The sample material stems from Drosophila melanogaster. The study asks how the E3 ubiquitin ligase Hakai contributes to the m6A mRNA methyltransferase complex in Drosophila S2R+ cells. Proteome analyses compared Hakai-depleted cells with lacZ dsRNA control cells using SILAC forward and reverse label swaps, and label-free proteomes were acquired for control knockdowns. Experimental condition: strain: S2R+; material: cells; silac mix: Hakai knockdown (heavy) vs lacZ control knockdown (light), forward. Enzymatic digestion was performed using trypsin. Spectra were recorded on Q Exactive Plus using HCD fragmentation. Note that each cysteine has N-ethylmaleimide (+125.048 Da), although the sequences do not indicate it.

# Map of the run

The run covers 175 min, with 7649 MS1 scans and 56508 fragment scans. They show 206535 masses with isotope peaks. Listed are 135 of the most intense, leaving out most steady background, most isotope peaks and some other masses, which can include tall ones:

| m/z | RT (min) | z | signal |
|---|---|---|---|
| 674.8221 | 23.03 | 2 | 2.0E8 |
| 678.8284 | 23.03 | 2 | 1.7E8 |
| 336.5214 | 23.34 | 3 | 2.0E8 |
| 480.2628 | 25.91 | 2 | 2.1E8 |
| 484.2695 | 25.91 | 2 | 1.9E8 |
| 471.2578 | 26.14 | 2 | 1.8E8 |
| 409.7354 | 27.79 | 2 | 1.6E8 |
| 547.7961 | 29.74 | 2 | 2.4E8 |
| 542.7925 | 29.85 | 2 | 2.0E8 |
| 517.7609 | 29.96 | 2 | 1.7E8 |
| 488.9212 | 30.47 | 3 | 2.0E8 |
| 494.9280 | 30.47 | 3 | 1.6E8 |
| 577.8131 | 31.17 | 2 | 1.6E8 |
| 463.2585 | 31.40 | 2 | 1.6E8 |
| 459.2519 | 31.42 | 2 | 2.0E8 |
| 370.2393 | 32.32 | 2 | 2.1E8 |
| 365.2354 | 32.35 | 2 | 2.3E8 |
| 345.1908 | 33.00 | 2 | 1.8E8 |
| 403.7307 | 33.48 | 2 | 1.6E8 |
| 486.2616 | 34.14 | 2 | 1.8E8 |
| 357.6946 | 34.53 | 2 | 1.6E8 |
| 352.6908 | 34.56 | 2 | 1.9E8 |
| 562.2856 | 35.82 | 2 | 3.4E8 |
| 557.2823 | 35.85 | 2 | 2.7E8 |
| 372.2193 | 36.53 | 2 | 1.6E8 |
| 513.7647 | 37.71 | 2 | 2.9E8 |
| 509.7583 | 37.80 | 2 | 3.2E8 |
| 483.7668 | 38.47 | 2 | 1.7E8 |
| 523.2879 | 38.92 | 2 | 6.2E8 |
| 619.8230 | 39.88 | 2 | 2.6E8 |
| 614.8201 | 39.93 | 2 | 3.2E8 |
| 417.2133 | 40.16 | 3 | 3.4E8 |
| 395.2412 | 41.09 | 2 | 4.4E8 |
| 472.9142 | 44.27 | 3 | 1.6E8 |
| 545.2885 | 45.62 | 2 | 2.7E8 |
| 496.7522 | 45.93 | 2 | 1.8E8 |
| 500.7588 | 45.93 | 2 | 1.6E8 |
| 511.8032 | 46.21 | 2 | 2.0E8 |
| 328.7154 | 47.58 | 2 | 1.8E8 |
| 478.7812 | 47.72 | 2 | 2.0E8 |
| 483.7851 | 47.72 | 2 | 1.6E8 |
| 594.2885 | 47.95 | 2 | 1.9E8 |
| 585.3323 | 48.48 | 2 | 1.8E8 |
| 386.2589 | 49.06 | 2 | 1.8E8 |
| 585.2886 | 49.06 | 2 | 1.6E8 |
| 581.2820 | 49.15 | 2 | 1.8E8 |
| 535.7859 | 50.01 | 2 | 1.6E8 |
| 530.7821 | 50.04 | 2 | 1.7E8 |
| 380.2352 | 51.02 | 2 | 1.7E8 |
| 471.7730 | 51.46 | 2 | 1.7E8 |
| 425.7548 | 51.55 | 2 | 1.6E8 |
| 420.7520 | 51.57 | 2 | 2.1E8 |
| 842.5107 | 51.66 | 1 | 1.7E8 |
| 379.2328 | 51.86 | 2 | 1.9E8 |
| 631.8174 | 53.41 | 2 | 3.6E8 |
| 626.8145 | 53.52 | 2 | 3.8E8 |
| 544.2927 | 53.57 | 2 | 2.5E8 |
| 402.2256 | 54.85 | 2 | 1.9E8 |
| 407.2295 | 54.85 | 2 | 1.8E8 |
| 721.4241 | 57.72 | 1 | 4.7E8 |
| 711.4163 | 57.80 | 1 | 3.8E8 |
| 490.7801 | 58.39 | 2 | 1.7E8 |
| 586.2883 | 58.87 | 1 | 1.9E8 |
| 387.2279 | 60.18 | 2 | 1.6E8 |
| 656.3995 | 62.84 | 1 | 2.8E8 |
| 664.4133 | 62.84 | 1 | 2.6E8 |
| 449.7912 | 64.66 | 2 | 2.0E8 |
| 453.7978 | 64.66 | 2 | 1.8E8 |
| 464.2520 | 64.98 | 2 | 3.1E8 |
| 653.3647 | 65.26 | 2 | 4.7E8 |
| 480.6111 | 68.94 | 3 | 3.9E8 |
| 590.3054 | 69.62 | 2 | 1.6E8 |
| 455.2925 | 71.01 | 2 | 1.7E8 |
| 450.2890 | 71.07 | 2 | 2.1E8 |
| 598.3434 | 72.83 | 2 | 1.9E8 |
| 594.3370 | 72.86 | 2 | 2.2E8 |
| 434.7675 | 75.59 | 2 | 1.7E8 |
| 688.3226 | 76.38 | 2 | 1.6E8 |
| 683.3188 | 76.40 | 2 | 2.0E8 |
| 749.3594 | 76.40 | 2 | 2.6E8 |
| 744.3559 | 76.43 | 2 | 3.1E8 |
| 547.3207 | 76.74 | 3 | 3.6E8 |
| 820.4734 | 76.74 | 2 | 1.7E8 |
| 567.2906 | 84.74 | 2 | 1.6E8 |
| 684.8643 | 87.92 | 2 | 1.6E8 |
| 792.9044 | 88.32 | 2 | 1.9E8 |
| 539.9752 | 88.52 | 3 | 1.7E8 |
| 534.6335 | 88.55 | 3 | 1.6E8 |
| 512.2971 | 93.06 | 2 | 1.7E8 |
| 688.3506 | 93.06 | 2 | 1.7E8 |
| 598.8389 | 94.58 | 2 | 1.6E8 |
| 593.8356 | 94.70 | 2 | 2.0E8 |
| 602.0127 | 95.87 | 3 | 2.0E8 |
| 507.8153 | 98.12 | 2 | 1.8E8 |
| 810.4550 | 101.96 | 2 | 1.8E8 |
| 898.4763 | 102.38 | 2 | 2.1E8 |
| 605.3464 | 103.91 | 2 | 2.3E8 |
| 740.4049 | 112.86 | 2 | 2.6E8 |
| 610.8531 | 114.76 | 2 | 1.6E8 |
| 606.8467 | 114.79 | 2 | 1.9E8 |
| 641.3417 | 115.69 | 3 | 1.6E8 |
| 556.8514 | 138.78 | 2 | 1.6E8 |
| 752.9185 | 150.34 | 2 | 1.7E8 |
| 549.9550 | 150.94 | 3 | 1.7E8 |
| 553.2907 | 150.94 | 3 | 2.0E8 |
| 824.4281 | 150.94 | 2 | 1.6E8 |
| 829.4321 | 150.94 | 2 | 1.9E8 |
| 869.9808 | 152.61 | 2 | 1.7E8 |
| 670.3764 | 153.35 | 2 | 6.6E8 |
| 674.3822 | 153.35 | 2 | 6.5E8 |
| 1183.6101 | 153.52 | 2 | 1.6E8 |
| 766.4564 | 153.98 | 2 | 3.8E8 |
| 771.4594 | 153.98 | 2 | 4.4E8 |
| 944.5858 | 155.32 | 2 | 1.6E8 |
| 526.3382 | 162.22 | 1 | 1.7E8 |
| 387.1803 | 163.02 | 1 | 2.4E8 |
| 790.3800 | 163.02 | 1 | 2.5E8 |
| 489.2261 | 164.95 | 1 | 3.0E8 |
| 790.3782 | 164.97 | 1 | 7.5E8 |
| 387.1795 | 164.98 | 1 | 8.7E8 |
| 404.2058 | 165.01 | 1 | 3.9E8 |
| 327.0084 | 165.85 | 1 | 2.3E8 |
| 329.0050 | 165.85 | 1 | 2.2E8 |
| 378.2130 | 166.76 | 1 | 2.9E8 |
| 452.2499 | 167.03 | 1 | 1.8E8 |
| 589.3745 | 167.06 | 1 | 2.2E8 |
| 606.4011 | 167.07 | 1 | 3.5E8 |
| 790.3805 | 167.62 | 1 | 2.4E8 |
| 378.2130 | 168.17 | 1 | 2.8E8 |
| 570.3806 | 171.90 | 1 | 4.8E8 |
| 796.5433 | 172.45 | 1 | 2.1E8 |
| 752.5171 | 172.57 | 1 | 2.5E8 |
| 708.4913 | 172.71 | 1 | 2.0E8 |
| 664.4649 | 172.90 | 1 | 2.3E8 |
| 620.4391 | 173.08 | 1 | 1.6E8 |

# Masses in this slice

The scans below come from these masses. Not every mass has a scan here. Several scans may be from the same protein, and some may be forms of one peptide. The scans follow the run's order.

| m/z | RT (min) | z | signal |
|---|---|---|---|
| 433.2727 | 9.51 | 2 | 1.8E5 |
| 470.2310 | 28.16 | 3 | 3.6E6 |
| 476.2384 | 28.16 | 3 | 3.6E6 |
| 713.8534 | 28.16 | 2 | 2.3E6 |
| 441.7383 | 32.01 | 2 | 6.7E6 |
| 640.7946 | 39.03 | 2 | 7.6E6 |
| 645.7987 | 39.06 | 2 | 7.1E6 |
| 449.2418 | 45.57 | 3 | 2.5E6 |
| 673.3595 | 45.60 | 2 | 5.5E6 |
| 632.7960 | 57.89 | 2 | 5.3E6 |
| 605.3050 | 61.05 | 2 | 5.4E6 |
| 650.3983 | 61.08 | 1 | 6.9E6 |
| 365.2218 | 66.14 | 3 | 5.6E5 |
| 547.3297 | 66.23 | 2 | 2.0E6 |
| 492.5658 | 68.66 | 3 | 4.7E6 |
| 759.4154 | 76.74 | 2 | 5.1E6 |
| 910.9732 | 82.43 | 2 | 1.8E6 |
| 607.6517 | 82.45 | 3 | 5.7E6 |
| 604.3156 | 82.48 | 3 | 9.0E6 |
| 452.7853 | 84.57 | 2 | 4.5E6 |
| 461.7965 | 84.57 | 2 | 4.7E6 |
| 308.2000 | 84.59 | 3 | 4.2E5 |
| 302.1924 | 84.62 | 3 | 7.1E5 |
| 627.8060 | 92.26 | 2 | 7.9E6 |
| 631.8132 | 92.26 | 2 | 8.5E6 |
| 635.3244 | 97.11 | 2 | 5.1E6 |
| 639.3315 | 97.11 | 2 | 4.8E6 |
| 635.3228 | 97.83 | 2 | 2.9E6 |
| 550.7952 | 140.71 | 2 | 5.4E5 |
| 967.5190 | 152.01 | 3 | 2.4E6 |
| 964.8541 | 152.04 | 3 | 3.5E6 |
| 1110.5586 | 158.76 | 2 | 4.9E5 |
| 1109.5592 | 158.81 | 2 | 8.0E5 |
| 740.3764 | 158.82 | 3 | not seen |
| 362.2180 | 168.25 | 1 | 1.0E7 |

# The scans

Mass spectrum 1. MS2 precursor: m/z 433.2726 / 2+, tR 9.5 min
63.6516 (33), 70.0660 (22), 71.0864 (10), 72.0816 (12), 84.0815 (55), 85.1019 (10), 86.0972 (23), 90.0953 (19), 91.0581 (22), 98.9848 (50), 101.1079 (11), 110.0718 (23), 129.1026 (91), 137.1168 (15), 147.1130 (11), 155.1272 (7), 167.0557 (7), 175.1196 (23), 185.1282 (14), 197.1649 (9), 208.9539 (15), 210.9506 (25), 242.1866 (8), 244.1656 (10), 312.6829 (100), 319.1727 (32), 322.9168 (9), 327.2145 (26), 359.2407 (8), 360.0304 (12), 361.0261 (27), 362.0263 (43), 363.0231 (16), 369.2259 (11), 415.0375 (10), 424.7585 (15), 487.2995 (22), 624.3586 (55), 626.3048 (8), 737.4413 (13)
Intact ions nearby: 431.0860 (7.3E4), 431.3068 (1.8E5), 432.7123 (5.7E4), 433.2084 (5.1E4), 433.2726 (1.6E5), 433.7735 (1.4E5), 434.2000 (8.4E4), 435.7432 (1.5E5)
Matches:
1. KIHQLAR, highly likely, 90%
Fragment ions: 84.0815 = imm. K-NH3, 86.0972 = imm. L/I, 101.1079 = a1+, 110.0718 = imm. H, 175.1196 = y1+, 242.1866 = b2+, 312.6829 = y5++, 359.2407 = y3+, 369.2259 = y6++, 424.7585 = precursor-NH3++, 487.2995 = y4+, 624.3586 = y5+, 737.4413 = y6+

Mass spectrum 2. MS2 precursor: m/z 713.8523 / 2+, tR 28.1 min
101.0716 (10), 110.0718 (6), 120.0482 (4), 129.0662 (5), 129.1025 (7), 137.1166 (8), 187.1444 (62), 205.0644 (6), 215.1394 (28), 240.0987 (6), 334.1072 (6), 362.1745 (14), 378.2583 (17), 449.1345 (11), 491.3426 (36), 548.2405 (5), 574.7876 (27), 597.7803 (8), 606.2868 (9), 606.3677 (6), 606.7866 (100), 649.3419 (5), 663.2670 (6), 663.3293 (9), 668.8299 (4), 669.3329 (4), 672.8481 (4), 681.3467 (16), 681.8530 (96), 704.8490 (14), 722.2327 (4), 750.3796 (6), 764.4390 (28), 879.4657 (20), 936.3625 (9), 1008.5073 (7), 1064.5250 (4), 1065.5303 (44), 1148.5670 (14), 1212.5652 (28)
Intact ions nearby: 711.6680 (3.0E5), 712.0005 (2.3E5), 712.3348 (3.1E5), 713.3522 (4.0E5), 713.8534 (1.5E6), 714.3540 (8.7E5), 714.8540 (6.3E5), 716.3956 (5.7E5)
Matches:
1. TIM[Oxidation]GEDGTDIGR[Label:13C(6)15N(4)]K[Label:13C(6)15N(2)], almost certain, 99%
Fragment ions: 137.1166 = y1-H2O+, 187.1444 = a2+, 205.0644 = internal M[Oxidation]G, 215.1394 = b2+, 334.1072 = internal M[Oxidation]GE, 362.1745 = b3+, 378.2583 = y3+, 449.1345 = internal M[Oxidation]GED, 491.3426 = y4+, 548.2405 = b5+, 574.7876 = y11-CH4SO++, 597.7803 = y11-H2O++, 606.3677 = y5+, 606.7866 = y11++, 663.2670 = b6+, 663.3293 = y12++, 681.8530 = precursor-CH4SO++, 704.8490 = precursor-H2O++, 764.4390 = y7+, 879.4657 = y8+, 936.3625 = b9+, 1008.5073 = y9+, 1065.5303 = y10+, 1148.5670 = y11-CH4SO+, 1212.5652 = y11+

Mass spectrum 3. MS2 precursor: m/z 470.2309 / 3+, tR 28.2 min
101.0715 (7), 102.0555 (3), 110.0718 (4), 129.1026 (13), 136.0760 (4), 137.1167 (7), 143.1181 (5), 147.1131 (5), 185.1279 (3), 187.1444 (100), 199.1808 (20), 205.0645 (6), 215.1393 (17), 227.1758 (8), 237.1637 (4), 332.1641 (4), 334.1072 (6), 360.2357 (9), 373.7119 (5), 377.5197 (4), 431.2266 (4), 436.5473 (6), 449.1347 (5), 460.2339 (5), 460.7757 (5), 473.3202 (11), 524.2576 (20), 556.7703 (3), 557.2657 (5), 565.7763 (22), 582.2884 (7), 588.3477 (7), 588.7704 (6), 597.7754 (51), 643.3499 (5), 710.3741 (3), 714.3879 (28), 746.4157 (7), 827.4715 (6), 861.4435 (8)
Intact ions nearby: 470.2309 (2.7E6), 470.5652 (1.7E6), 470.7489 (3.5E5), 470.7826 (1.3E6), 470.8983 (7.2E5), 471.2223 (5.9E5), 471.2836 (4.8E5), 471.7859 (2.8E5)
Compared with scan 2, this peptide measures about 18.02 Da lighter. Recurring here: that scan's b2+. Moved by the same mass: scan 2's y3+ to 360.2357, y4+ to 473.3202, y5+ to 588.3477, y7+ to 746.4157, y8+ to 861.4435.
Matches:
1. TIM[Oxidation]GEDGTDIGRK, almost certain, 99%
Fragment ions: 102.0555 = imm. E, 129.1026 = y1-H2O+, 147.1131 = y1+, 187.1444 = a2+, 205.0645 = internal M[Oxidation]G, 215.1393 = b2+, 237.1637 = y4++, 334.1072 = internal M[Oxidation]GE, 360.2357 = y3+, 373.7119 = y7++, 431.2266 = y8++, 436.5473 = y12+++, 449.1347 = internal M[Oxidation]GED, 473.3202 = y4+, 524.2576 = y10++, 565.7763 = y11-CH4SO++, 588.3477 = y5+, 588.7704 = y11-H2O++, 597.7754 = y11++, 746.4157 = y7+, 861.4435 = y8+

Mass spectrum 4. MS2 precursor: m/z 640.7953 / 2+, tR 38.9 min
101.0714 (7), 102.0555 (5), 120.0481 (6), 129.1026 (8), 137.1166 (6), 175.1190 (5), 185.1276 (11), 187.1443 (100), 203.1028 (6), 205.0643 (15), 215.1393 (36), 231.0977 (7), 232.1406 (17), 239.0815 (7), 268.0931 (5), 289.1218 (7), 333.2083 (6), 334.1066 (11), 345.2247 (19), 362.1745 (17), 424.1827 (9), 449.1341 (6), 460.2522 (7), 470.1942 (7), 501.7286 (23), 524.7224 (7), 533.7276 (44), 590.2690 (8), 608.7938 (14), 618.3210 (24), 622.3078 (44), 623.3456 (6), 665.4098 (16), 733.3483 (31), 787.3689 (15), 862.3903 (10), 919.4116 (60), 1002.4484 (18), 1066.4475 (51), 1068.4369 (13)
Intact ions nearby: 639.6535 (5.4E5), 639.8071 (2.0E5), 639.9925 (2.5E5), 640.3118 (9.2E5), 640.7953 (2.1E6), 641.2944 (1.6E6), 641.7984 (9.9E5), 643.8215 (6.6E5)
Compared with scan 3, the neutral mass is about 128.09 Da lighter. The peaks in common include that scan's b2+. Shifted by that mass: scan 3's y3+ to 232.1406 (y2+ here), y4+ to 345.2247 (y3+ here), y5+ to 460.2522 (y4+ here), y7+ to 618.3210 (y6+ here), y8+ to 733.3483 (y7+ here).
Matches:
1. TIM[Oxidation]GEDGTDIGR, almost certain, 99%
Fragment ions: 102.0555 = imm. E, 175.1190 = y1+, 187.1443 = a2+, 205.0643 = internal M[Oxidation]G, 215.1393 = b2+, 232.1406 = y2+, 334.1066 = internal M[Oxidation]GE, 345.2247 = y3+, 362.1745 = b3+, 449.1341 = internal M[Oxidation]GED, 460.2522 = y4+, 501.7286 = y10-CH4SO++, 524.7224 = y10-H2O++, 533.7276 = y10++, 590.2690 = y11++, 608.7938 = precursor-CH4SO++, 618.3210 = y6+, 733.3483 = y7+, 862.3903 = y8+, 919.4116 = y9+, 1002.4484 = y10-CH4SO+, 1066.4475 = y10+

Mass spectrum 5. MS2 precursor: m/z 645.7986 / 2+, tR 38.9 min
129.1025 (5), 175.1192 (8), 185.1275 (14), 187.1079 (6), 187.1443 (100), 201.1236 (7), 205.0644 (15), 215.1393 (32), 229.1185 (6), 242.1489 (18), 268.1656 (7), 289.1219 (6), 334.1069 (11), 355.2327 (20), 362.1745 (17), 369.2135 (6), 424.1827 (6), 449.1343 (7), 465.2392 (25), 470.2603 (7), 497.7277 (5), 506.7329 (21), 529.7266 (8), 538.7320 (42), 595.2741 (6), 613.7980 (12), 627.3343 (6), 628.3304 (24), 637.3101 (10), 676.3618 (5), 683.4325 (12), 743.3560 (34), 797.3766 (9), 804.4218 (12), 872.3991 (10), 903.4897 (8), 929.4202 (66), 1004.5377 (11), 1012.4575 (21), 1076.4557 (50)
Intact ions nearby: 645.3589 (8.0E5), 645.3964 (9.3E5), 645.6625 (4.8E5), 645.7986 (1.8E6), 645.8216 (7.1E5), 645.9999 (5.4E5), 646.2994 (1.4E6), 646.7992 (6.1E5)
Relative to scan 4, the neutral mass is about 10.01 Da heavier. Shared peaks include that scan's b2+ and b3+. Moved by the same mass: scan 4's y1+ to 185.1275, y2+ to 242.1489, y3+ to 355.2327, y4+ to 470.2603, y6+ to 628.3304.
Matches:
1. TIM[Oxidation]GEDGTDIGR[Label:13C(6)15N(4)], almost certain, 99%
Fragment ions: 185.1275 = y1+, 187.1443 = a2+, 201.1236 = internal DI-CO, 205.0644 = internal M[Oxidation]G, 215.1393 = b2+, 229.1185 = internal DI, 242.1489 = y2+, 334.1069 = internal M[Oxidation]GE, 355.2327 = y3+, 362.1745 = b3+, 449.1343 = internal M[Oxidation]GED, 470.2603 = y4+, 506.7329 = y10-CH4SO++, 529.7266 = y10-H2O++, 538.7320 = y10++, 595.2741 = y11++, 613.7980 = precursor-CH4SO++, 628.3304 = y6+, 743.3560 = y7+, 872.3991 = y8+, 929.4202 = y9+, 1012.4575 = y10-CH4SO+, 1076.4557 = y10+

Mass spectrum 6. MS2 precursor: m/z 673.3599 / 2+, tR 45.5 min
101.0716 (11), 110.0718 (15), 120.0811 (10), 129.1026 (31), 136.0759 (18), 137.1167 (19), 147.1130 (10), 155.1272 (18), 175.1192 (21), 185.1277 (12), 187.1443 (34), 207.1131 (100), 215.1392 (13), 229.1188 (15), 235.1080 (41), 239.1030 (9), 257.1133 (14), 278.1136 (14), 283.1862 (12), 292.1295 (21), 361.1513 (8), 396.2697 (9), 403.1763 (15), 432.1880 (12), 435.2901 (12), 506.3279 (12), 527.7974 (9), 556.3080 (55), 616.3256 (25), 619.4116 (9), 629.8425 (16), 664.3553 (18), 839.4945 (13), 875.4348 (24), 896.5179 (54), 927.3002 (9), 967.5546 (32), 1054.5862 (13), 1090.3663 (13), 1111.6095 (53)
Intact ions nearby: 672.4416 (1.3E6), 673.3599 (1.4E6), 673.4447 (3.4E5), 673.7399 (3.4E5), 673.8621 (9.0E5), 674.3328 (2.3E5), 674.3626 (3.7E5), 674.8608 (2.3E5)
Matches:
1. SFGSAGGYLAGSK[Label:13C(6)15N(2)]K[Label:13C(6)15N(2)], almost certain, 99%
Fragment ions: 120.0811 = imm. F, 136.0759 = imm. Y, 137.1167 = y1-H2O+, 155.1272 = y1+, 185.1277 = internal LA, 207.1131 = a2+, 235.1080 = b2+, 278.1136 = internal GGY, 292.1295 = b3+, 361.1513 = b4-H2O+, 432.1880 = b5-H2O+, 435.2901 = y4+, 506.3279 = y5+, 527.7974 = y11++, 556.3080 = y12++, 619.4116 = y6+, 629.8425 = y13++, 664.3553 = precursor-H2O++, 839.4945 = y8+, 896.5179 = y9+, 967.5546 = y10+, 1054.5862 = y11+, 1111.6095 = y12+

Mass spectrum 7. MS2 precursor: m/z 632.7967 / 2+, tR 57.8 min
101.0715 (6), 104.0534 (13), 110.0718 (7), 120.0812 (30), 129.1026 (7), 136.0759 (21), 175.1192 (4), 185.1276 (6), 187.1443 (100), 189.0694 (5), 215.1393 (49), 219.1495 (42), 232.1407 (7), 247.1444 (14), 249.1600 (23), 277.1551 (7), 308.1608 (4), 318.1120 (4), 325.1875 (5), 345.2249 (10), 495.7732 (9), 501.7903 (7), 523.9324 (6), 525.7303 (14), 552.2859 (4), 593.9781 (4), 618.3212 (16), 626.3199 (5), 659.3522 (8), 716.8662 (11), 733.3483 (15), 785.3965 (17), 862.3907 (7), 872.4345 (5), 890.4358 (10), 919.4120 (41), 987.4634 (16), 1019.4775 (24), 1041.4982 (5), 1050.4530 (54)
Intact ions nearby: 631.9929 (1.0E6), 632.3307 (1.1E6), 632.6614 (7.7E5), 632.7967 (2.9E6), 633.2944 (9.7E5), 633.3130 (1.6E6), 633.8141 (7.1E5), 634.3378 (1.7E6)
Compared with scan 4, the neutral mass is about 16.00 Da lighter. The peaks in common include that scan's b2+, y1+, y2+, y3+, y6+, y7+, y8+ and y9+. Shifted by that mass, divided by the ion's charge: that scan's y10+ to 1050.4530, y10++ to 525.7303.
Matches:
1. TIMGEDGTDIGR, almost certain, 99%
Fragment ions: 104.0534 = imm. M, 175.1192 = y1+, 187.1443 = a2+, 189.0694 = internal MG, 215.1393 = b2+, 232.1407 = y2+, 318.1120 = internal MGE, 345.2249 = y3+, 525.7303 = y10++, 618.3212 = y6+, 733.3483 = y7+, 862.3907 = y8+, 919.4120 = y9+, 1050.4530 = y10+

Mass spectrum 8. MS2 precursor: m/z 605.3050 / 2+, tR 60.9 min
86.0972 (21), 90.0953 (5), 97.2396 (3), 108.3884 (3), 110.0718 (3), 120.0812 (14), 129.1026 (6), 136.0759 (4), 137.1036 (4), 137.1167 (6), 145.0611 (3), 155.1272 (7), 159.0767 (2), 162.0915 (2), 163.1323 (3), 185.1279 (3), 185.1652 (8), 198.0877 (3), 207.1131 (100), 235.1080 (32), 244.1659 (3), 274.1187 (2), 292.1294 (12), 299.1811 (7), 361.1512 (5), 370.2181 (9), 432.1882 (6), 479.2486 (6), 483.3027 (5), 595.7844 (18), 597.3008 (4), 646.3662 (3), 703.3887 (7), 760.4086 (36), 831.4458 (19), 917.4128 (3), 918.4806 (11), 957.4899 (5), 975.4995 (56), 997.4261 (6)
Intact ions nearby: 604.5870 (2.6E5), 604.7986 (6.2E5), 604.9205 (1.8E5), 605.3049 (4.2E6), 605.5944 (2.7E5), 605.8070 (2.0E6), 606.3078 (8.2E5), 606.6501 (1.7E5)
Compared with scan 6, the neutral mass is about 136.11 Da lighter. Recurring here: scan 6's b2+, b3+ and y1+. Moved by the same mass: that scan's y4+ to 299.1811 (y3+ here), y5+ to 370.2181 (y4+ here), y6+ to 483.3027 (y5+ here), y8+ to 703.3887 (y7+ here), y9+ to 760.4086 (y8+ here).
Matches:
1. SFGSAGGYLAGSK[Label:13C(6)15N(2)], almost certain, 99%
Fragment ions: 86.0972 = imm. L/I, 120.0812 = imm. F, 136.0759 = imm. Y, 137.1167 = y1-H2O+, 145.0611 = internal GS, 155.1272 = y1+, 159.0767 = internal SA, 185.1279 = internal LA, 207.1131 = a2+, 235.1080 = b2+, 274.1187 = b3-H2O+, 292.1294 = b3+, 299.1811 = y3+, 361.1512 = b4-H2O+, 370.2181 = y4+, 432.1882 = b5-H2O+, 479.2486 = y11-H2O++, 483.3027 = y5+, 646.3662 = y6+, 703.3887 = y7+, 760.4086 = y8+, 831.4458 = y9+, 918.4806 = y10+, 957.4899 = y11-H2O+, 975.4995 = y11+

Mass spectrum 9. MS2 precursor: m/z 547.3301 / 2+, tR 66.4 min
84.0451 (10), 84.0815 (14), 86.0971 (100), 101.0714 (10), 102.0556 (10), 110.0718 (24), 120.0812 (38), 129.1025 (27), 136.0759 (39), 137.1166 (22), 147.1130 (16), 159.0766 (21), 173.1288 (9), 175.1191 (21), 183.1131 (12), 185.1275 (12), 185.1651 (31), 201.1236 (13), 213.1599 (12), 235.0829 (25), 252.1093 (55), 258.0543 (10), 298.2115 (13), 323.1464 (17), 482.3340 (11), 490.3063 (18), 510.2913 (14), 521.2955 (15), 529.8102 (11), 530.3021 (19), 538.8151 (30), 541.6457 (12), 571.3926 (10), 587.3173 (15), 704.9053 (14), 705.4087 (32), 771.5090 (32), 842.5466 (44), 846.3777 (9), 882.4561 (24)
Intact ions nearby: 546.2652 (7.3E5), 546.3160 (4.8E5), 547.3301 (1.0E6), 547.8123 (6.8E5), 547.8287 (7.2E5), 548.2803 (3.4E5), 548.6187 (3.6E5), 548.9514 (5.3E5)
Matches:
1. NHASIILGLR, almost certain, 99%
Fragment ions: 86.0971 = imm. L/I, 110.0718 = imm. H, 159.0766 = internal AS, 173.1288 = internal SI-CO, 175.1191 = y1+, 183.1131 = internal SI-H2O, 201.1236 = internal SI, 235.0829 = b2-NH3+, 252.1093 = b2+, 323.1464 = b3+, 490.3063 = y9++, 538.8151 = precursor-NH3++, 571.3926 = y5+, 771.5090 = y7+, 842.5466 = y8+

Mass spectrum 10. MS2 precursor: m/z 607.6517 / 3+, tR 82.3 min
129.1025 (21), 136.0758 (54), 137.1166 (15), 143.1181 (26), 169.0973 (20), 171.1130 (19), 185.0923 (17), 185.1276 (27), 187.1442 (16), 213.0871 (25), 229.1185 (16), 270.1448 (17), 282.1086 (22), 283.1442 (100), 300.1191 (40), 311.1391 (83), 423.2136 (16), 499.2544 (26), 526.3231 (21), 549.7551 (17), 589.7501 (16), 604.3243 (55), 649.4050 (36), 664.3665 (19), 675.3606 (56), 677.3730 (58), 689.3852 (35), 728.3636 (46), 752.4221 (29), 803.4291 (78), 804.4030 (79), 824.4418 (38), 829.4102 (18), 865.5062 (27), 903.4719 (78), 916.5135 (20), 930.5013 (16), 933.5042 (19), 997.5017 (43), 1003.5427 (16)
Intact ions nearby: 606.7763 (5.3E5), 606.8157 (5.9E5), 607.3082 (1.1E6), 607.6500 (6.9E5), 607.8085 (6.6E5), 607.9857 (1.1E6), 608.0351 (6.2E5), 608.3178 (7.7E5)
Matches:
1. HIAAVGAGFPATPIM[Oxidation]EGR[Label:13C(6)15N(4)], highly likely, 90%
Fragment ions: 185.1276 = y1+, 270.1448 = internal PAT, 499.2544 = y9++, 664.3665 = y6-CH4SO+, 677.3730 = b8+, 728.3636 = y6+, 824.4418 = b9+, 829.4102 = y7+, 933.5042 = y9-CH4SO+, 997.5017 = y9+

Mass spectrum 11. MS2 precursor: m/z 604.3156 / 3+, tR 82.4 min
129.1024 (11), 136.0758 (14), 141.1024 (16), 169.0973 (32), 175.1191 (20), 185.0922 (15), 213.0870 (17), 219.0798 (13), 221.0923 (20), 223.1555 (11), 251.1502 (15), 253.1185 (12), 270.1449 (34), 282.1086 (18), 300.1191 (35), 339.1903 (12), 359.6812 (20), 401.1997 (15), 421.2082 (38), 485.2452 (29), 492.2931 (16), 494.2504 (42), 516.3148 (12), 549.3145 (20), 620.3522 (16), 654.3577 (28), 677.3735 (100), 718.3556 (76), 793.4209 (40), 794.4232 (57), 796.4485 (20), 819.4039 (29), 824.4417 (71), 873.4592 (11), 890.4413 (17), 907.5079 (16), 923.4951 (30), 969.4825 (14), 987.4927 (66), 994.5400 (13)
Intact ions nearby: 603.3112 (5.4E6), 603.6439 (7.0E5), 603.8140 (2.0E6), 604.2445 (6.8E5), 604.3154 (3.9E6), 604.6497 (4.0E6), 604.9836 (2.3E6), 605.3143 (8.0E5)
Compared with scan 10, the neutral mass is about 10.01 Da lighter. Shared peaks include scan 10's b8+ and b9+. Shifted by that mass, divided by the ion's charge: scan 10's y1+ to 175.1191, y6+ to 718.3556, y7+ to 819.4039, y9+ to 987.4927, y9++ to 494.2504.
Matches:
1. HIAAVGAGFPATPIM[Oxidation]EGR, almost certain, 99%
Fragment ions: 141.1024 = internal PA-CO, 169.0973 = internal PA, 175.1191 = y1+, 223.1555 = a2+, 251.1502 = b2+, 270.1449 = internal PAT, 339.1903 = b8++, 359.6812 = y6++, 401.1997 = y7-H2O++, 485.2452 = y9-H2O++, 492.2931 = b5+, 494.2504 = y9++, 549.3145 = b6+, 620.3522 = b7+, 654.3577 = y6-CH4SO+, 677.3735 = b8+, 718.3556 = y6+, 796.4485 = a9+, 819.4039 = y7+, 824.4417 = b9+, 890.4413 = y8+, 923.4951 = y9-CH4SO+, 969.4825 = y9-H2O+, 987.4927 = y9+

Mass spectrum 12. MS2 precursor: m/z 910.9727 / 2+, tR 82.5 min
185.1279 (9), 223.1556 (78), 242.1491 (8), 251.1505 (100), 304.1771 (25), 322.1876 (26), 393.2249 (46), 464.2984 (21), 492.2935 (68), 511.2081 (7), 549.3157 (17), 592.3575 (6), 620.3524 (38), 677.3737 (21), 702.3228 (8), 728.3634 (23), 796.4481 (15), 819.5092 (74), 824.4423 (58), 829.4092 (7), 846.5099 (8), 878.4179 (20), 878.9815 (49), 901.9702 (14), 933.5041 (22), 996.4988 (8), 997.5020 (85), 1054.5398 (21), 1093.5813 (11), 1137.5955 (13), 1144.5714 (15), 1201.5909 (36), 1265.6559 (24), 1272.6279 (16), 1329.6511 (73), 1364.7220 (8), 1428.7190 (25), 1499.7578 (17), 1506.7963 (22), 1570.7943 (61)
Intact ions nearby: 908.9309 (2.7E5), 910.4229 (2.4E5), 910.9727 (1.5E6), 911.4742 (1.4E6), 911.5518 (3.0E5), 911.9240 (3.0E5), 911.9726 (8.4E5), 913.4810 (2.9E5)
Same neutral mass as scan 10, at another charge and at about the same time. Shared peaks include scan 10's b8+, b9+, y1+, y6+, y7+ and y9+.
Matches:
1. HIAAVGAGFPATPIM[Oxidation]EGR[Label:13C(6)15N(4)], almost certain, 99%
Fragment ions: 185.1279 = y1+, 223.1556 = a2+, 242.1491 = y2+, 251.1505 = b2+, 304.1771 = b3-H2O+, 322.1876 = b3+, 393.2249 = b4+, 464.2984 = a5+, 492.2935 = b5+, 549.3157 = b6+, 592.3575 = a7+, 620.3524 = b7+, 677.3737 = b8+, 728.3634 = y6+, 796.4481 = a9+, 824.4423 = b9+, 829.4092 = y7+, 901.9702 = precursor-H2O++, 933.5041 = y9-CH4SO+, 997.5020 = y9+, 1093.5813 = b12+, 1137.5955 = y11-CH4SO+, 1144.5714 = y10+, 1201.5909 = y11+, 1265.6559 = y13-CH4SO+, 1272.6279 = y12+, 1329.6511 = y13+, 1364.7220 = y14-CH4SO+, 1428.7190 = y14+, 1499.7578 = y15+, 1506.7963 = y16-CH4SO+, 1570.7943 = y16+

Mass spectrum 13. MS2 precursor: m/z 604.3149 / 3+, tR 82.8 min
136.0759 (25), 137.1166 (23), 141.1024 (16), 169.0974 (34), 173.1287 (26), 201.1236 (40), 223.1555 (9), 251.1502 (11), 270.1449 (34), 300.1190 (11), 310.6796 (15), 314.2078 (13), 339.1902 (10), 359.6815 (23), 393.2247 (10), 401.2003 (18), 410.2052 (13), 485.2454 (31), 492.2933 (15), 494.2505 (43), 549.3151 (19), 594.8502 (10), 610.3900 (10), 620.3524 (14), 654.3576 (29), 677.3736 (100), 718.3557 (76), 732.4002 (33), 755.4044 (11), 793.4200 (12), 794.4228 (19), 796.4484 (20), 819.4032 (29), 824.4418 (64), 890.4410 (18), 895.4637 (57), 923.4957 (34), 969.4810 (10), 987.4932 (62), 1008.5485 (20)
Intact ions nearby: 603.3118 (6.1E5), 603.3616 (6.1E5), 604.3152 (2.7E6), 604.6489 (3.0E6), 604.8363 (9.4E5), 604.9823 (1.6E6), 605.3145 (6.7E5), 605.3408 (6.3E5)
The same precursor as scan 11 and at about the same time. Recurring here: scan 11's b8++, b9+, y6+, y6++, y7+, y8+, y9+ and y9++.
Matches:
1. HIAAVGAGFPATPIM[Oxidation]EGR, almost certain, 99%
Fragment ions: 141.1024 = internal PA-CO, 169.0974 = internal PA, 223.1555 = a2+, 251.1502 = b2+, 270.1449 = internal PAT, 310.6796 = b7++, 339.1902 = b8++, 359.6815 = y6++, 393.2247 = b4+, 401.2003 = y7-H2O++, 410.2052 = y7++, 485.2454 = y9-H2O++, 492.2933 = b5+, 494.2505 = y9++, 549.3151 = b6+, 620.3524 = b7+, 654.3576 = y6-CH4SO+, 677.3736 = b8+, 718.3557 = y6+, 755.4044 = y7-CH4SO+, 796.4484 = a9+, 819.4032 = y7+, 824.4418 = b9+, 890.4410 = y8+, 923.4957 = y9-CH4SO+, 969.4810 = y9-H2O+, 987.4932 = y9+

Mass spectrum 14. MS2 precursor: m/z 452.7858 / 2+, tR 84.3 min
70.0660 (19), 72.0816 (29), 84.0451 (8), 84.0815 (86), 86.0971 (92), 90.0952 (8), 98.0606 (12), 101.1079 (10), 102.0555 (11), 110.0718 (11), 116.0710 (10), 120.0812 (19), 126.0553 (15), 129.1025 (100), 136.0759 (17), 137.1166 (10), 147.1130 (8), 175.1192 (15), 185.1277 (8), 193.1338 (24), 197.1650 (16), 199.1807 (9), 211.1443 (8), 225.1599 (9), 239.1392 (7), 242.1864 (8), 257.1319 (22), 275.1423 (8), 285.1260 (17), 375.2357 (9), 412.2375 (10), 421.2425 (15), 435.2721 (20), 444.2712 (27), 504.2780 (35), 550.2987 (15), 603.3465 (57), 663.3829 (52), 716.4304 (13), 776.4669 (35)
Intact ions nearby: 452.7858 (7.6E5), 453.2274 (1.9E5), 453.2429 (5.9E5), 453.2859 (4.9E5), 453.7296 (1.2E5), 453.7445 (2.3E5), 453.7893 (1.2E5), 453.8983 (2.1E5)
Matches:
1. KLIDFLR, almost certain, 99%
Fragment ions: 84.0815 = imm. K-NH3, 86.0971 = imm. L/I, 101.1079 = a1+, 120.0812 = imm. F, 175.1192 = y1+, 225.1599 = b2-NH3+, 242.1864 = b2+, 435.2721 = y3+, 444.2712 = precursor-NH3++, 550.2987 = y4+, 663.3829 = y5+, 776.4669 = y6+

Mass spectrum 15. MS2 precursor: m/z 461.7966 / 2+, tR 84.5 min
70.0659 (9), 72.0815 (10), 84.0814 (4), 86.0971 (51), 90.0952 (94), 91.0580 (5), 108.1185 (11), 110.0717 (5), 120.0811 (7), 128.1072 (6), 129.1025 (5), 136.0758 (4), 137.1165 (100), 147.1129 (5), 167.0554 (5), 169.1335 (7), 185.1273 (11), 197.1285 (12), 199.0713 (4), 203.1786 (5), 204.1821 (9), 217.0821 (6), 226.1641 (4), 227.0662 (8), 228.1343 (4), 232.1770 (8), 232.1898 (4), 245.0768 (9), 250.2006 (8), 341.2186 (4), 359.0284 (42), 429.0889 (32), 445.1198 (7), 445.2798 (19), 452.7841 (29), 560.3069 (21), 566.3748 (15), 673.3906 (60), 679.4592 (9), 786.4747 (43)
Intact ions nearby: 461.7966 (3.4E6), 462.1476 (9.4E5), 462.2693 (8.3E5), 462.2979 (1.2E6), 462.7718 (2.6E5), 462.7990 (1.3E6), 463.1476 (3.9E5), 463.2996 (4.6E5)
Matches:
1. K[Label:13C(6)15N(2)]LIDFLR[Label:13C(6)15N(4)], almost certain, 99%
Fragment ions: 86.0971 = imm. L/I, 120.0811 = imm. F, 185.1273 = y1+, 232.1898 = b2-H2O+, 250.2006 = b2+, 445.2798 = y3+, 560.3069 = y4+, 673.3906 = y5+, 786.4747 = y6+

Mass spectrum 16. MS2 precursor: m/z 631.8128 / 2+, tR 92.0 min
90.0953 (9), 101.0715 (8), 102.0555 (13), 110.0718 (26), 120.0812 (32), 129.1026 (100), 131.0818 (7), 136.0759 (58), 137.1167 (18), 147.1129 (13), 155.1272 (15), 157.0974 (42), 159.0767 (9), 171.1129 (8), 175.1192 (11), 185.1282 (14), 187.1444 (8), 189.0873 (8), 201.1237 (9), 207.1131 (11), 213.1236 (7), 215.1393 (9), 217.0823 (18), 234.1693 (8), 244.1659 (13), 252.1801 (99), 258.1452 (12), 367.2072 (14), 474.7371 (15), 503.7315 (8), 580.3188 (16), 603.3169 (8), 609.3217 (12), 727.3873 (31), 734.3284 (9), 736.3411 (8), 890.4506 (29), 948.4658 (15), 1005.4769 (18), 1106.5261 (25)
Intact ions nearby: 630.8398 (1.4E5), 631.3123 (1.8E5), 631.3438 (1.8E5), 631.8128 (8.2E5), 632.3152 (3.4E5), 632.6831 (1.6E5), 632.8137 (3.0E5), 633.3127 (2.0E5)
Matches:
1. GVTDYFNVDPK[Label:13C(6)15N(2)], almost certain, 99%
Fragment ions: 120.0812 = imm. F, 129.1026 = a2+, 136.0759 = imm. Y, 137.1167 = y1-H2O+, 155.1272 = y1+, 157.0974 = b2+, 189.0873 = internal TD-CO, 201.1237 = internal VT, 217.0823 = internal TD, 234.1693 = y2-H2O+, 252.1801 = y2+, 258.1452 = b3+, 367.2072 = y3+, 580.3188 = y5+, 727.3873 = y6+, 890.4506 = y7+, 1005.4769 = y8+, 1106.5261 = y9+

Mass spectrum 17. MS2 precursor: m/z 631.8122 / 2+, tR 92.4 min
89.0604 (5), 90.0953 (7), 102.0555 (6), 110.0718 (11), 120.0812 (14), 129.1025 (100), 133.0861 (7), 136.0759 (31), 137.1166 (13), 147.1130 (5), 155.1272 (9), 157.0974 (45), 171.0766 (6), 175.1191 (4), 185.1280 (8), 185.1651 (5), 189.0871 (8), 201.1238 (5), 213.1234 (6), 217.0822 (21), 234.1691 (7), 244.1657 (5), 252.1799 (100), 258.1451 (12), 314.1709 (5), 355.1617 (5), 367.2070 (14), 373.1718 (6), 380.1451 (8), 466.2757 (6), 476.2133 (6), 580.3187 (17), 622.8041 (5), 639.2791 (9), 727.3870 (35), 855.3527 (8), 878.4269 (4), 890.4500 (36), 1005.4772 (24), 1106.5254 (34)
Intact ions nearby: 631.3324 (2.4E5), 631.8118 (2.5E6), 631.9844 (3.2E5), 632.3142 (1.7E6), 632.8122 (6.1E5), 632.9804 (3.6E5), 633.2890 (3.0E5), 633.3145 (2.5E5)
The same precursor as scan 16 and at about the same time. Recurring here: scan 16's y1+, y2+, y3+, y5+, y6+, y7+, y8+ and y9+.
Matches:
1. GVTDYFNVDPK[Label:13C(6)15N(2)], almost certain, 99%
Fragment ions: 120.0812 = imm. F, 129.1025 = a2+, 136.0759 = imm. Y, 137.1166 = y1-H2O+, 155.1272 = y1+, 157.0974 = b2+, 189.0871 = internal TD-CO, 201.1238 = internal VT, 217.0822 = internal TD, 234.1691 = y2-H2O+, 252.1799 = y2+, 258.1451 = b3+, 355.1617 = b4-H2O+, 367.2070 = y3+, 373.1718 = b4+, 380.1451 = internal TDY, 466.2757 = y4+, 476.2133 = internal FNVD, 580.3187 = y5+, 622.8041 = precursor-H2O++, 727.3870 = y6+, 890.4500 = y7+, 1005.4772 = y8+, 1106.5254 = y9+

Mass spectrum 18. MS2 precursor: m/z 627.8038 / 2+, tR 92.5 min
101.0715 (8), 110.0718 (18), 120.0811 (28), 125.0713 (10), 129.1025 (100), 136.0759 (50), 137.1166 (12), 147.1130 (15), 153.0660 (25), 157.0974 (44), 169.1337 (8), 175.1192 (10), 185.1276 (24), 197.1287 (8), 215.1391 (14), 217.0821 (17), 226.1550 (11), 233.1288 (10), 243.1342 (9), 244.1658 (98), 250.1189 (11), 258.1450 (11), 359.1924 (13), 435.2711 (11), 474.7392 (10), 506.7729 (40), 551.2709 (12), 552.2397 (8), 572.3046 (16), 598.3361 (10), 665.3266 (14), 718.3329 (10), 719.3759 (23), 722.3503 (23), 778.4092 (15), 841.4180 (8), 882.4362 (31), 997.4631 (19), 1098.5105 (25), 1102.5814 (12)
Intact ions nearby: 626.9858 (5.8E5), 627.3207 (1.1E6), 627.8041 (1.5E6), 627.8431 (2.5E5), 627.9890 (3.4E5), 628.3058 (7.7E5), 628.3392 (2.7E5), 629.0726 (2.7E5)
Compared with scan 17, this peptide measures about 8.02 Da lighter. Shared peaks include that scan's b2+ and b3+. Shifted by that mass: scan 17's y1+ to 147.1130, y2+ to 244.1658, y3+ to 359.1924, y5+ to 572.3046, y6+ to 719.3759.
Matches:
1. GVTDYFNVDPK, almost certain, 99%
Fragment ions: 120.0811 = imm. F, 129.1025 = a2+, 136.0759 = imm. Y, 147.1130 = y1+, 157.0974 = b2+, 217.0821 = internal TD, 226.1550 = y2-H2O+, 244.1658 = y2+, 258.1450 = b3+, 359.1924 = y3+, 572.3046 = y5+, 719.3759 = y6+, 882.4362 = y7+, 997.4631 = y8+, 1098.5105 = y9+

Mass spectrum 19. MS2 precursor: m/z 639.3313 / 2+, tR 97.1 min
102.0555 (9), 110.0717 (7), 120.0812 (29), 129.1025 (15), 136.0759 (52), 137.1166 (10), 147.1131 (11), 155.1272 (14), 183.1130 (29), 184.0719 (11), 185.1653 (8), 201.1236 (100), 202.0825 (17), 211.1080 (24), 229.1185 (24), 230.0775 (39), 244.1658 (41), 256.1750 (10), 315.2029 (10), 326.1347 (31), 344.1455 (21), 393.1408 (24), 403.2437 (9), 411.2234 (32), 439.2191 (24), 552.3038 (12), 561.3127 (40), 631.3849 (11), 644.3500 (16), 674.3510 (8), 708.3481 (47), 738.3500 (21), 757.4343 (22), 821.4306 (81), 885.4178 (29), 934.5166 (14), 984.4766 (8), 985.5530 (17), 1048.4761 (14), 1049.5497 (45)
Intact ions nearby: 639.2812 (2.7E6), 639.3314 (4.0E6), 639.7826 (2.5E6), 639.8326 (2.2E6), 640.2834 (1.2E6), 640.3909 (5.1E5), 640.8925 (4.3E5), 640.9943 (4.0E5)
Matches:
1. EVDILM[Oxidation]GTFTK[Label:13C(6)15N(2)], almost certain, 99%
Fragment ions: 102.0555 = a1+, 120.0812 = imm. F, 137.1166 = y1-H2O+, 155.1272 = y1+, 201.1236 = a2+, 211.1080 = b2-H2O+, 229.1185 = b2+, 256.1750 = y2+, 326.1347 = b3-H2O+, 344.1455 = b3+, 403.2437 = y3+, 411.2234 = y7++, 439.2191 = b4-H2O+, 552.3038 = b5-H2O+, 561.3127 = y5+, 644.3500 = y6-CH4SO+, 708.3481 = y6+, 757.4343 = y7-CH4SO+, 821.4306 = y7+, 934.5166 = y8+, 1049.5497 = y9+

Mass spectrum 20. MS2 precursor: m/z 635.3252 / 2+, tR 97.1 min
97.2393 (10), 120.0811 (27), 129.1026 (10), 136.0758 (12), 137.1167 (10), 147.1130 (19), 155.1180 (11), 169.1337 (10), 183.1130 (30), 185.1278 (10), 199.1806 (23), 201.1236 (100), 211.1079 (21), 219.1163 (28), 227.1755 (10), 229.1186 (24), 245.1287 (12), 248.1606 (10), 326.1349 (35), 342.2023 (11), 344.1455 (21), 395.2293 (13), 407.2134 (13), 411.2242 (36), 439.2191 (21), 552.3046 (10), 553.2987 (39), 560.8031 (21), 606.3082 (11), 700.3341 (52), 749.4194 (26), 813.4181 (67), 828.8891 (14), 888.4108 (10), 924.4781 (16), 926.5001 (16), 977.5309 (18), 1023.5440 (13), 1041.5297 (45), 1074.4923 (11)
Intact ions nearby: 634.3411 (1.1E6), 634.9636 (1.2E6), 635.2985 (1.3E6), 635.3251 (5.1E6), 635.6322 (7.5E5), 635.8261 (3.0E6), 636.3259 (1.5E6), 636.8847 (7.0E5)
Relative to scan 19, this peptide measures about 8.01 Da lighter. Shared peaks include scan 19's b2+ and b3+. Shifted by that mass: that scan's y1+ to 147.1130, y2+ to 248.1606, y3+ to 395.2293, y5+ to 553.2987, y6+ to 700.3341.
Matches:
1. EVDILM[Oxidation]GTFTK, almost certain, 99%
Fragment ions: 120.0811 = imm. F, 129.1026 = y1-H2O+, 147.1130 = y1+, 199.1806 = internal IL-CO, 201.1236 = a2+, 211.1079 = b2-H2O+, 227.1755 = internal IL, 229.1186 = b2+, 248.1606 = y2+, 326.1349 = b3-H2O+, 342.2023 = internal DIL, 344.1455 = b3+, 395.2293 = y3+, 407.2134 = y7++, 439.2191 = b4-H2O+, 552.3046 = b5-H2O+, 553.2987 = y5+, 700.3341 = y6+, 749.4194 = y7-CH4SO+, 813.4181 = y7+, 926.5001 = y8+, 977.5309 = y9-CH4SO+, 1041.5297 = y9+

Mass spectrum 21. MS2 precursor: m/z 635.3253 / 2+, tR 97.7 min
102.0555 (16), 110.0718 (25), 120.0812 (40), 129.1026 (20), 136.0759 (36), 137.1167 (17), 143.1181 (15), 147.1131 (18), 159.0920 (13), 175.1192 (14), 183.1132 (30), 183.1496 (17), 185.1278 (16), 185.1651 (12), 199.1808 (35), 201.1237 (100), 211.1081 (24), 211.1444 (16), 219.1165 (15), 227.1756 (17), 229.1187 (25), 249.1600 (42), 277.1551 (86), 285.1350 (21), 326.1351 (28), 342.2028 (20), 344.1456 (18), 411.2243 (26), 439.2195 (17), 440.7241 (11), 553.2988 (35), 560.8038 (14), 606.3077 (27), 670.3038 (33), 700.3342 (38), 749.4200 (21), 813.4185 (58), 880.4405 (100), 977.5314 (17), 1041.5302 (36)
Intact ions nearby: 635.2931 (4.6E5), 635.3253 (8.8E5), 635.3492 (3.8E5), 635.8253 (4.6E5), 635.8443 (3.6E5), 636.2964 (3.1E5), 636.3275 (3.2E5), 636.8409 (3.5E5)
Same precursor as scan 20. Shared peaks include that scan's b2+, b3+, y1+, y5+, y6+, y7+ and y9+.
Matches:
1. EVDILM[Oxidation]GTFTK, almost certain, 99%
Fragment ions: 102.0555 = a1+, 120.0812 = imm. F, 129.1026 = y1-H2O+, 147.1131 = y1+, 199.1808 = internal IL-CO, 201.1237 = a2+, 211.1081 = b2-H2O+, 227.1756 = internal IL, 229.1187 = b2+, 277.1551 = y5++, 326.1351 = b3-H2O+, 342.2028 = internal DIL, 344.1456 = b3+, 439.2195 = b4-H2O+, 553.2988 = y5+, 700.3342 = y6+, 749.4200 = y7-CH4SO+, 813.4185 = y7+, 977.5314 = y9-CH4SO+, 1041.5302 = y9+

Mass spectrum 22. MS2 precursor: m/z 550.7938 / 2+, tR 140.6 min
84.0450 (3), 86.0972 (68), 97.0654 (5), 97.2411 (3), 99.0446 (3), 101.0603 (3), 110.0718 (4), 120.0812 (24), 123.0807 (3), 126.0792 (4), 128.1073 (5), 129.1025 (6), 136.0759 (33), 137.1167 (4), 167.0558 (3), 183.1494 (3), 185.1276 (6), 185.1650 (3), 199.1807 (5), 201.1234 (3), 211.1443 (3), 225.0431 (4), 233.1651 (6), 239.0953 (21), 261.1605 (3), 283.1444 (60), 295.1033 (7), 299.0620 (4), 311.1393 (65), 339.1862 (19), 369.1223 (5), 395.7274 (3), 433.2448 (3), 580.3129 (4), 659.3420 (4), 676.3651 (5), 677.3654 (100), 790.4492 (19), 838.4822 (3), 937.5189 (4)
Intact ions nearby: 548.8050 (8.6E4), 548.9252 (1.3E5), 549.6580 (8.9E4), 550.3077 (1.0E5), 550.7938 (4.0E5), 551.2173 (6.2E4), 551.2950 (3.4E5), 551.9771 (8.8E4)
Matches:
1. YFIPFFTR[Label:13C(6)15N(4)], almost certain, 99%
Fragment ions: 86.0972 = imm. L/I, 120.0812 = imm. F, 136.0759 = imm. Y, 183.1494 = internal IP-CO, 185.1276 = y1+, 211.1443 = internal IP, 233.1651 = internal FI-CO, 261.1605 = internal FI, 283.1444 = a2+, 311.1393 = b2+, 339.1862 = y5++, 395.7274 = y6++, 433.2448 = y3+, 580.3129 = y4+, 677.3654 = y5+, 790.4492 = y6+, 937.5189 = y7+

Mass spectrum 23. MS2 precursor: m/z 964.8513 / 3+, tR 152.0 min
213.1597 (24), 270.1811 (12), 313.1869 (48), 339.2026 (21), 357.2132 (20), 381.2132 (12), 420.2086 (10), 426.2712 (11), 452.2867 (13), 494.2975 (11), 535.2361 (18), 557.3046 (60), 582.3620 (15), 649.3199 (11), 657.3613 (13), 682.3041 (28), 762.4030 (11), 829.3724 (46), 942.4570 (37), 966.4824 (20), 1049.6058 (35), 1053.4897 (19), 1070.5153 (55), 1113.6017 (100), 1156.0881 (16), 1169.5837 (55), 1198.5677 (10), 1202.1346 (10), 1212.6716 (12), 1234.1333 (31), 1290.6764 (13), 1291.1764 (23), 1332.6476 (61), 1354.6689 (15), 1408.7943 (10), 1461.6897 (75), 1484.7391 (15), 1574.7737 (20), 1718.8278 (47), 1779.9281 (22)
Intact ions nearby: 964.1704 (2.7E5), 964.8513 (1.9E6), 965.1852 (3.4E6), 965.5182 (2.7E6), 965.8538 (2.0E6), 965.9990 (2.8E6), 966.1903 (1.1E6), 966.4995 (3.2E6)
Matches:
1. LAQLGVITYGHEDSPVVPM[Oxidation]LVYLFSK, highly likely, 90%
Fragment ions: 270.1811 = internal LGV, 313.1869 = b3+, 381.2132 = y3+, 426.2712 = b4+, 494.2975 = y4+, 557.3046 = y9++, 582.3620 = b6+, 657.3613 = y5+, 1049.6058 = y9-CH4SO+, 1113.6017 = y9+, 1156.0881 = y20++, 1202.1346 = y22-CH4SO++, 1212.6716 = y10+, 1234.1333 = y22++, 1290.6764 = y23++, 1291.1764 = y23++ isotope, 1408.7943 = y12+, 1484.7391 = b14+, 1779.9281 = b17+

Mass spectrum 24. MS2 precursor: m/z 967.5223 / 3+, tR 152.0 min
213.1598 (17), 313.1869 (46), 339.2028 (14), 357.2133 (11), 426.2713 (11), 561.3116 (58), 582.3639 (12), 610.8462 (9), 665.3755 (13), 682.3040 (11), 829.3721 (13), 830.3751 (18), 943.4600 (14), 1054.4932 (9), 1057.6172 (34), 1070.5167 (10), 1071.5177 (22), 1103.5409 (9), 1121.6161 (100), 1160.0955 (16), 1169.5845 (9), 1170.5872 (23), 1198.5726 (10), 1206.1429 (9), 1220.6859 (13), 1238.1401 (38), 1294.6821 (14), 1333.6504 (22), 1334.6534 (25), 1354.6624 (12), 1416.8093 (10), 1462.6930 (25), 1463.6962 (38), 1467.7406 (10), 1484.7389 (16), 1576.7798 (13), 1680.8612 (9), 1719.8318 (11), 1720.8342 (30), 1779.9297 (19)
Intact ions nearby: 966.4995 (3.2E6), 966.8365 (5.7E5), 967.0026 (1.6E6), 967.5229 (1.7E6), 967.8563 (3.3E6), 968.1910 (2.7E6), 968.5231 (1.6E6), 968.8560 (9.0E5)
Compared with scan 23, this peptide measures about 8.01 Da heavier. The peaks in common include that scan's b3+, b4+, b6+, b14+ and b17+. Moved by the same mass, divided by the ion's charge: that scan's y5+ to 665.3755, y9+ to 1121.6161, y9++ to 561.3116, y10+ to 1220.6859, y12+ to 1416.8093.
Matches:
1. LAQLGVITYGHEDSPVVPM[Oxidation]LVYLFSK[Label:13C(6)15N(2)], highly likely, 90%
Fragment ions: 213.1598 = internal VI, 313.1869 = b3+, 426.2713 = b4+, 561.3116 = y9++, 582.3639 = b6+, 610.8462 = y10++, 665.3755 = y5+, 1057.6172 = y9-CH4SO+, 1121.6161 = y9+, 1160.0955 = y20++, 1206.1429 = y22-CH4SO++, 1220.6859 = y10+, 1238.1401 = y22++, 1294.6821 = y23++, 1416.8093 = y12+, 1484.7389 = b14+, 1680.8612 = b16+, 1779.9297 = b17+

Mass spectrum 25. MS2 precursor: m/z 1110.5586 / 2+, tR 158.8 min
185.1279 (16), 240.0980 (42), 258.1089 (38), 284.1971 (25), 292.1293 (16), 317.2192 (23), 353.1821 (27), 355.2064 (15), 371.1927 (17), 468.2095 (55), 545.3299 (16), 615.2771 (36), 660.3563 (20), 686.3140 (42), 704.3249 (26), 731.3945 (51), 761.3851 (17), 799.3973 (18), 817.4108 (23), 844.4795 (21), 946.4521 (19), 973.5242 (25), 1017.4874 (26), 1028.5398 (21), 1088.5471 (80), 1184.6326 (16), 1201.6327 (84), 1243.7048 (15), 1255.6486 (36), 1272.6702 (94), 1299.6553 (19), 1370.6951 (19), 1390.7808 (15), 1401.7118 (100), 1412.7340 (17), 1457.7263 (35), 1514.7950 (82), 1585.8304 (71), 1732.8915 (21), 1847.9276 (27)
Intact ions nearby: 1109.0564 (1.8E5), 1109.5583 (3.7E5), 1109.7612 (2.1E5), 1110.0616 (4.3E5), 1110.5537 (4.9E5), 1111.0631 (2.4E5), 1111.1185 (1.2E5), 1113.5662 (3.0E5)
Matches:
1. EQLDFALEAIDEIADDLGLK selected as M+2, highly likely, 90%
Fragment ions: 185.1279 = internal AL, 240.0980 = b2-H2O+, 258.1089 = b2+, 284.1971 = internal LGL, 317.2192 = y3+, 353.1821 = b3-H2O+, 371.1927 = b3+, 468.2095 = b4-H2O+, 545.3299 = y5+, 615.2771 = b5-H2O+, 660.3563 = y6+, 686.3140 = b6-H2O+, 704.3249 = b6+, 731.3945 = y7+, 799.3973 = b7-H2O+, 817.4108 = b7+, 844.4795 = y8+, 946.4521 = b8+, 973.5242 = y9+, 1017.4874 = b9+, 1088.5471 = y10+, 1201.6327 = y11+, 1255.6486 = y12-NH3+, 1272.6702 = y12+, 1401.7118 = y13+, 1514.7950 = y14+, 1585.8304 = y15+, 1732.8915 = y16+, 1847.9276 = y17+

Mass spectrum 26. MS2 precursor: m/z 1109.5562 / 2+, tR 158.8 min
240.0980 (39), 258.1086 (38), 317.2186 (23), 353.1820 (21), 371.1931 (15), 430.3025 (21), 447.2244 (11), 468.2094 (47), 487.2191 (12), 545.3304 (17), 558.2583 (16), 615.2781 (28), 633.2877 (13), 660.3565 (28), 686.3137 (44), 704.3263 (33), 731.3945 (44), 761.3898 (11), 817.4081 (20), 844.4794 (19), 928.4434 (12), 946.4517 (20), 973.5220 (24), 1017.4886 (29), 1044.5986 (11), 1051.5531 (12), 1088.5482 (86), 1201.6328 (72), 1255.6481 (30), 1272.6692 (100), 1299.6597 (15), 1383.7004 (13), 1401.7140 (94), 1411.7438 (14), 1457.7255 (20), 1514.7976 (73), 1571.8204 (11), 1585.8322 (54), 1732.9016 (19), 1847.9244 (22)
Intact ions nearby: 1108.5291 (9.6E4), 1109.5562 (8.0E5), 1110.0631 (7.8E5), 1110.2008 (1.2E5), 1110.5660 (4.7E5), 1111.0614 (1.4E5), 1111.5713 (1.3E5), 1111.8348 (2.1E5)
Matches:
1. EQLDFALEAIDEIADDLGLK, highly likely, 90%
Fragment ions: 240.0980 = b2-H2O+, 258.1086 = b2+, 317.2186 = y3+, 353.1820 = b3-H2O+, 371.1931 = b3+, 430.3025 = y4+, 447.2244 = internal LDFA, 468.2094 = b4-H2O+, 545.3304 = y5+, 615.2781 = b5-H2O+, 633.2877 = b5+, 660.3565 = y6+, 686.3137 = b6-H2O+, 704.3263 = b6+, 731.3945 = y7+, 817.4081 = b7+, 844.4794 = y8+, 928.4434 = b8-H2O+, 946.4517 = b8+, 973.5220 = y9+, 1017.4886 = b9+, 1088.5482 = y10+, 1201.6328 = y11+, 1255.6481 = y12-NH3+, 1272.6692 = y12+, 1383.7004 = y13-H2O+, 1401.7140 = y13+, 1514.7976 = y14+, 1585.8322 = y15+, 1732.9016 = y16+, 1847.9244 = y17+

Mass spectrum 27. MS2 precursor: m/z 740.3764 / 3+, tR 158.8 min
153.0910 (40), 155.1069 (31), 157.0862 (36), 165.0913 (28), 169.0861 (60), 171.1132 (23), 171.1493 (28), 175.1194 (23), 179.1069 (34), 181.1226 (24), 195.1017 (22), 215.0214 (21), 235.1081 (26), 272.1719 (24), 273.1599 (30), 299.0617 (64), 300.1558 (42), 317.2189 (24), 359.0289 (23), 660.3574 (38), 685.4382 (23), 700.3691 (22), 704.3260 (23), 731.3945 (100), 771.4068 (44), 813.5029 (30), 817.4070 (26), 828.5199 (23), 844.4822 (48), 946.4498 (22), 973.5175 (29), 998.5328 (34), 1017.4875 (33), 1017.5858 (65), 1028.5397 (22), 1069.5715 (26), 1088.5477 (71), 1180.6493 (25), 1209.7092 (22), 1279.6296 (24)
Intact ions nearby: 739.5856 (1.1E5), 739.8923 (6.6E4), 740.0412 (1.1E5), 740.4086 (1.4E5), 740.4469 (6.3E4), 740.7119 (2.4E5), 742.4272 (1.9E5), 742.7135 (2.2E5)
Matches:
1. EQLDFALEAIDEIADDLGLK selected as M+1, almost certain, 99%
Fragment ions: 300.1558 = internal AID, 317.2189 = y3+, 660.3574 = y6+, 704.3260 = b6+, 731.3945 = y7+, 817.4070 = b7+, 844.4822 = y8+, 946.4498 = b8+, 973.5175 = y9+, 1017.4875 = b9+, 1088.5477 = y10+

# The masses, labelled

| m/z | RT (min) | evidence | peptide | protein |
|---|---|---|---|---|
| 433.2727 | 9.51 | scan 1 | KIHQLAR | lace |
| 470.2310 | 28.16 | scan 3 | TIM[Oxidation]GEDGTDIGRK | lace |
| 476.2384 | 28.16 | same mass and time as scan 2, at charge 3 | TIM[Oxidation]GEDGTDIGR[Label:13C(6)15N(4)]K[Label:13C(6)15N(2)] | lace |
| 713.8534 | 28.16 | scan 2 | TIM[Oxidation]GEDGTDIGR[Label:13C(6)15N(4)]K[Label:13C(6)15N(2)] | lace |
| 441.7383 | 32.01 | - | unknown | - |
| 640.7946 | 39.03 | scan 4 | TIM[Oxidation]GEDGTDIGR | lace |
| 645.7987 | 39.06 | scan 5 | TIM[Oxidation]GEDGTDIGR[Label:13C(6)15N(4)] | lace |
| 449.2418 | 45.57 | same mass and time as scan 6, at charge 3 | SFGSAGGYLAGSK[Label:13C(6)15N(2)]K[Label:13C(6)15N(2)] | lace |
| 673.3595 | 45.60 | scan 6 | SFGSAGGYLAGSK[Label:13C(6)15N(2)]K[Label:13C(6)15N(2)] | lace |
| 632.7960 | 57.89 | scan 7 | TIMGEDGTDIGR | lace |
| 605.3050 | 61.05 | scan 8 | SFGSAGGYLAGSK[Label:13C(6)15N(2)] | lace |
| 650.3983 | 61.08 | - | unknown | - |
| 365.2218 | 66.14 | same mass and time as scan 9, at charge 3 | NHASIILGLR | lace |
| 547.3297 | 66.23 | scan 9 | NHASIILGLR | lace |
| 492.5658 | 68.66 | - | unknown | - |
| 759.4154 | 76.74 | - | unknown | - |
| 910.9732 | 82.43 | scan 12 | HIAAVGAGFPATPIM[Oxidation]EGR[Label:13C(6)15N(4)] | lace |
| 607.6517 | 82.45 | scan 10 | HIAAVGAGFPATPIM[Oxidation]EGR[Label:13C(6)15N(4)] | lace |
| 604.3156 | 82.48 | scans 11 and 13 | HIAAVGAGFPATPIM[Oxidation]EGR | lace |
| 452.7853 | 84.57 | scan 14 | KLIDFLR | lace |
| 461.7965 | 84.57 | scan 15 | K[Label:13C(6)15N(2)]LIDFLR[Label:13C(6)15N(4)] | lace |
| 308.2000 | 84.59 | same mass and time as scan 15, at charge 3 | K[Label:13C(6)15N(2)]LIDFLR[Label:13C(6)15N(4)] | lace |
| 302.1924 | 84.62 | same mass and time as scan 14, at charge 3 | KLIDFLR | lace |
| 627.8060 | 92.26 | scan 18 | GVTDYFNVDPK | lace |
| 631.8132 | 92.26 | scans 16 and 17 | GVTDYFNVDPK[Label:13C(6)15N(2)] | lace |
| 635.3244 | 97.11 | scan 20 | EVDILM[Oxidation]GTFTK | lace |
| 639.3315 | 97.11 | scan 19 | EVDILM[Oxidation]GTFTK[Label:13C(6)15N(2)] | lace |
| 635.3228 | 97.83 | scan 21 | EVDILM[Oxidation]GTFTK | lace |
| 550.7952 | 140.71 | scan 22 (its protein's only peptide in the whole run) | YFIPFFTR[Label:13C(6)15N(4)] | Nhe1 (rests on one peptide) |
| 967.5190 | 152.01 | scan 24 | LAQLGVITYGHEDSPVVPM[Oxidation]LVYLFSK[Label:13C(6)15N(2)] | lace |
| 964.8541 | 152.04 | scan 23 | LAQLGVITYGHEDSPVVPM[Oxidation]LVYLFSK | lace |
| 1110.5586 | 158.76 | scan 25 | EQLDFALEAIDEIADDLGLK selected as M+2 | lace |
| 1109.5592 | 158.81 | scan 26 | EQLDFALEAIDEIADDLGLK | lace |
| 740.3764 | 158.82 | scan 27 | EQLDFALEAIDEIADDLGLK selected as M+1 | lace |
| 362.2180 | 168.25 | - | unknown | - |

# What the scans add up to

- Scans 1, 2, 3, 4, 5, 6, 7, 8, 9, 10, 11, 12, 13, 14, 15, 16, 17, 18, 19, 20, 21, 23, 24, 25, 26 and 27: 12 peptides of serine C-palmitoyltransferase (lace, Q9V3F2). These scans cover residues 307-316, 404-445, 471-490, 499-524, 536-553 and 565-584 of its 597 residues.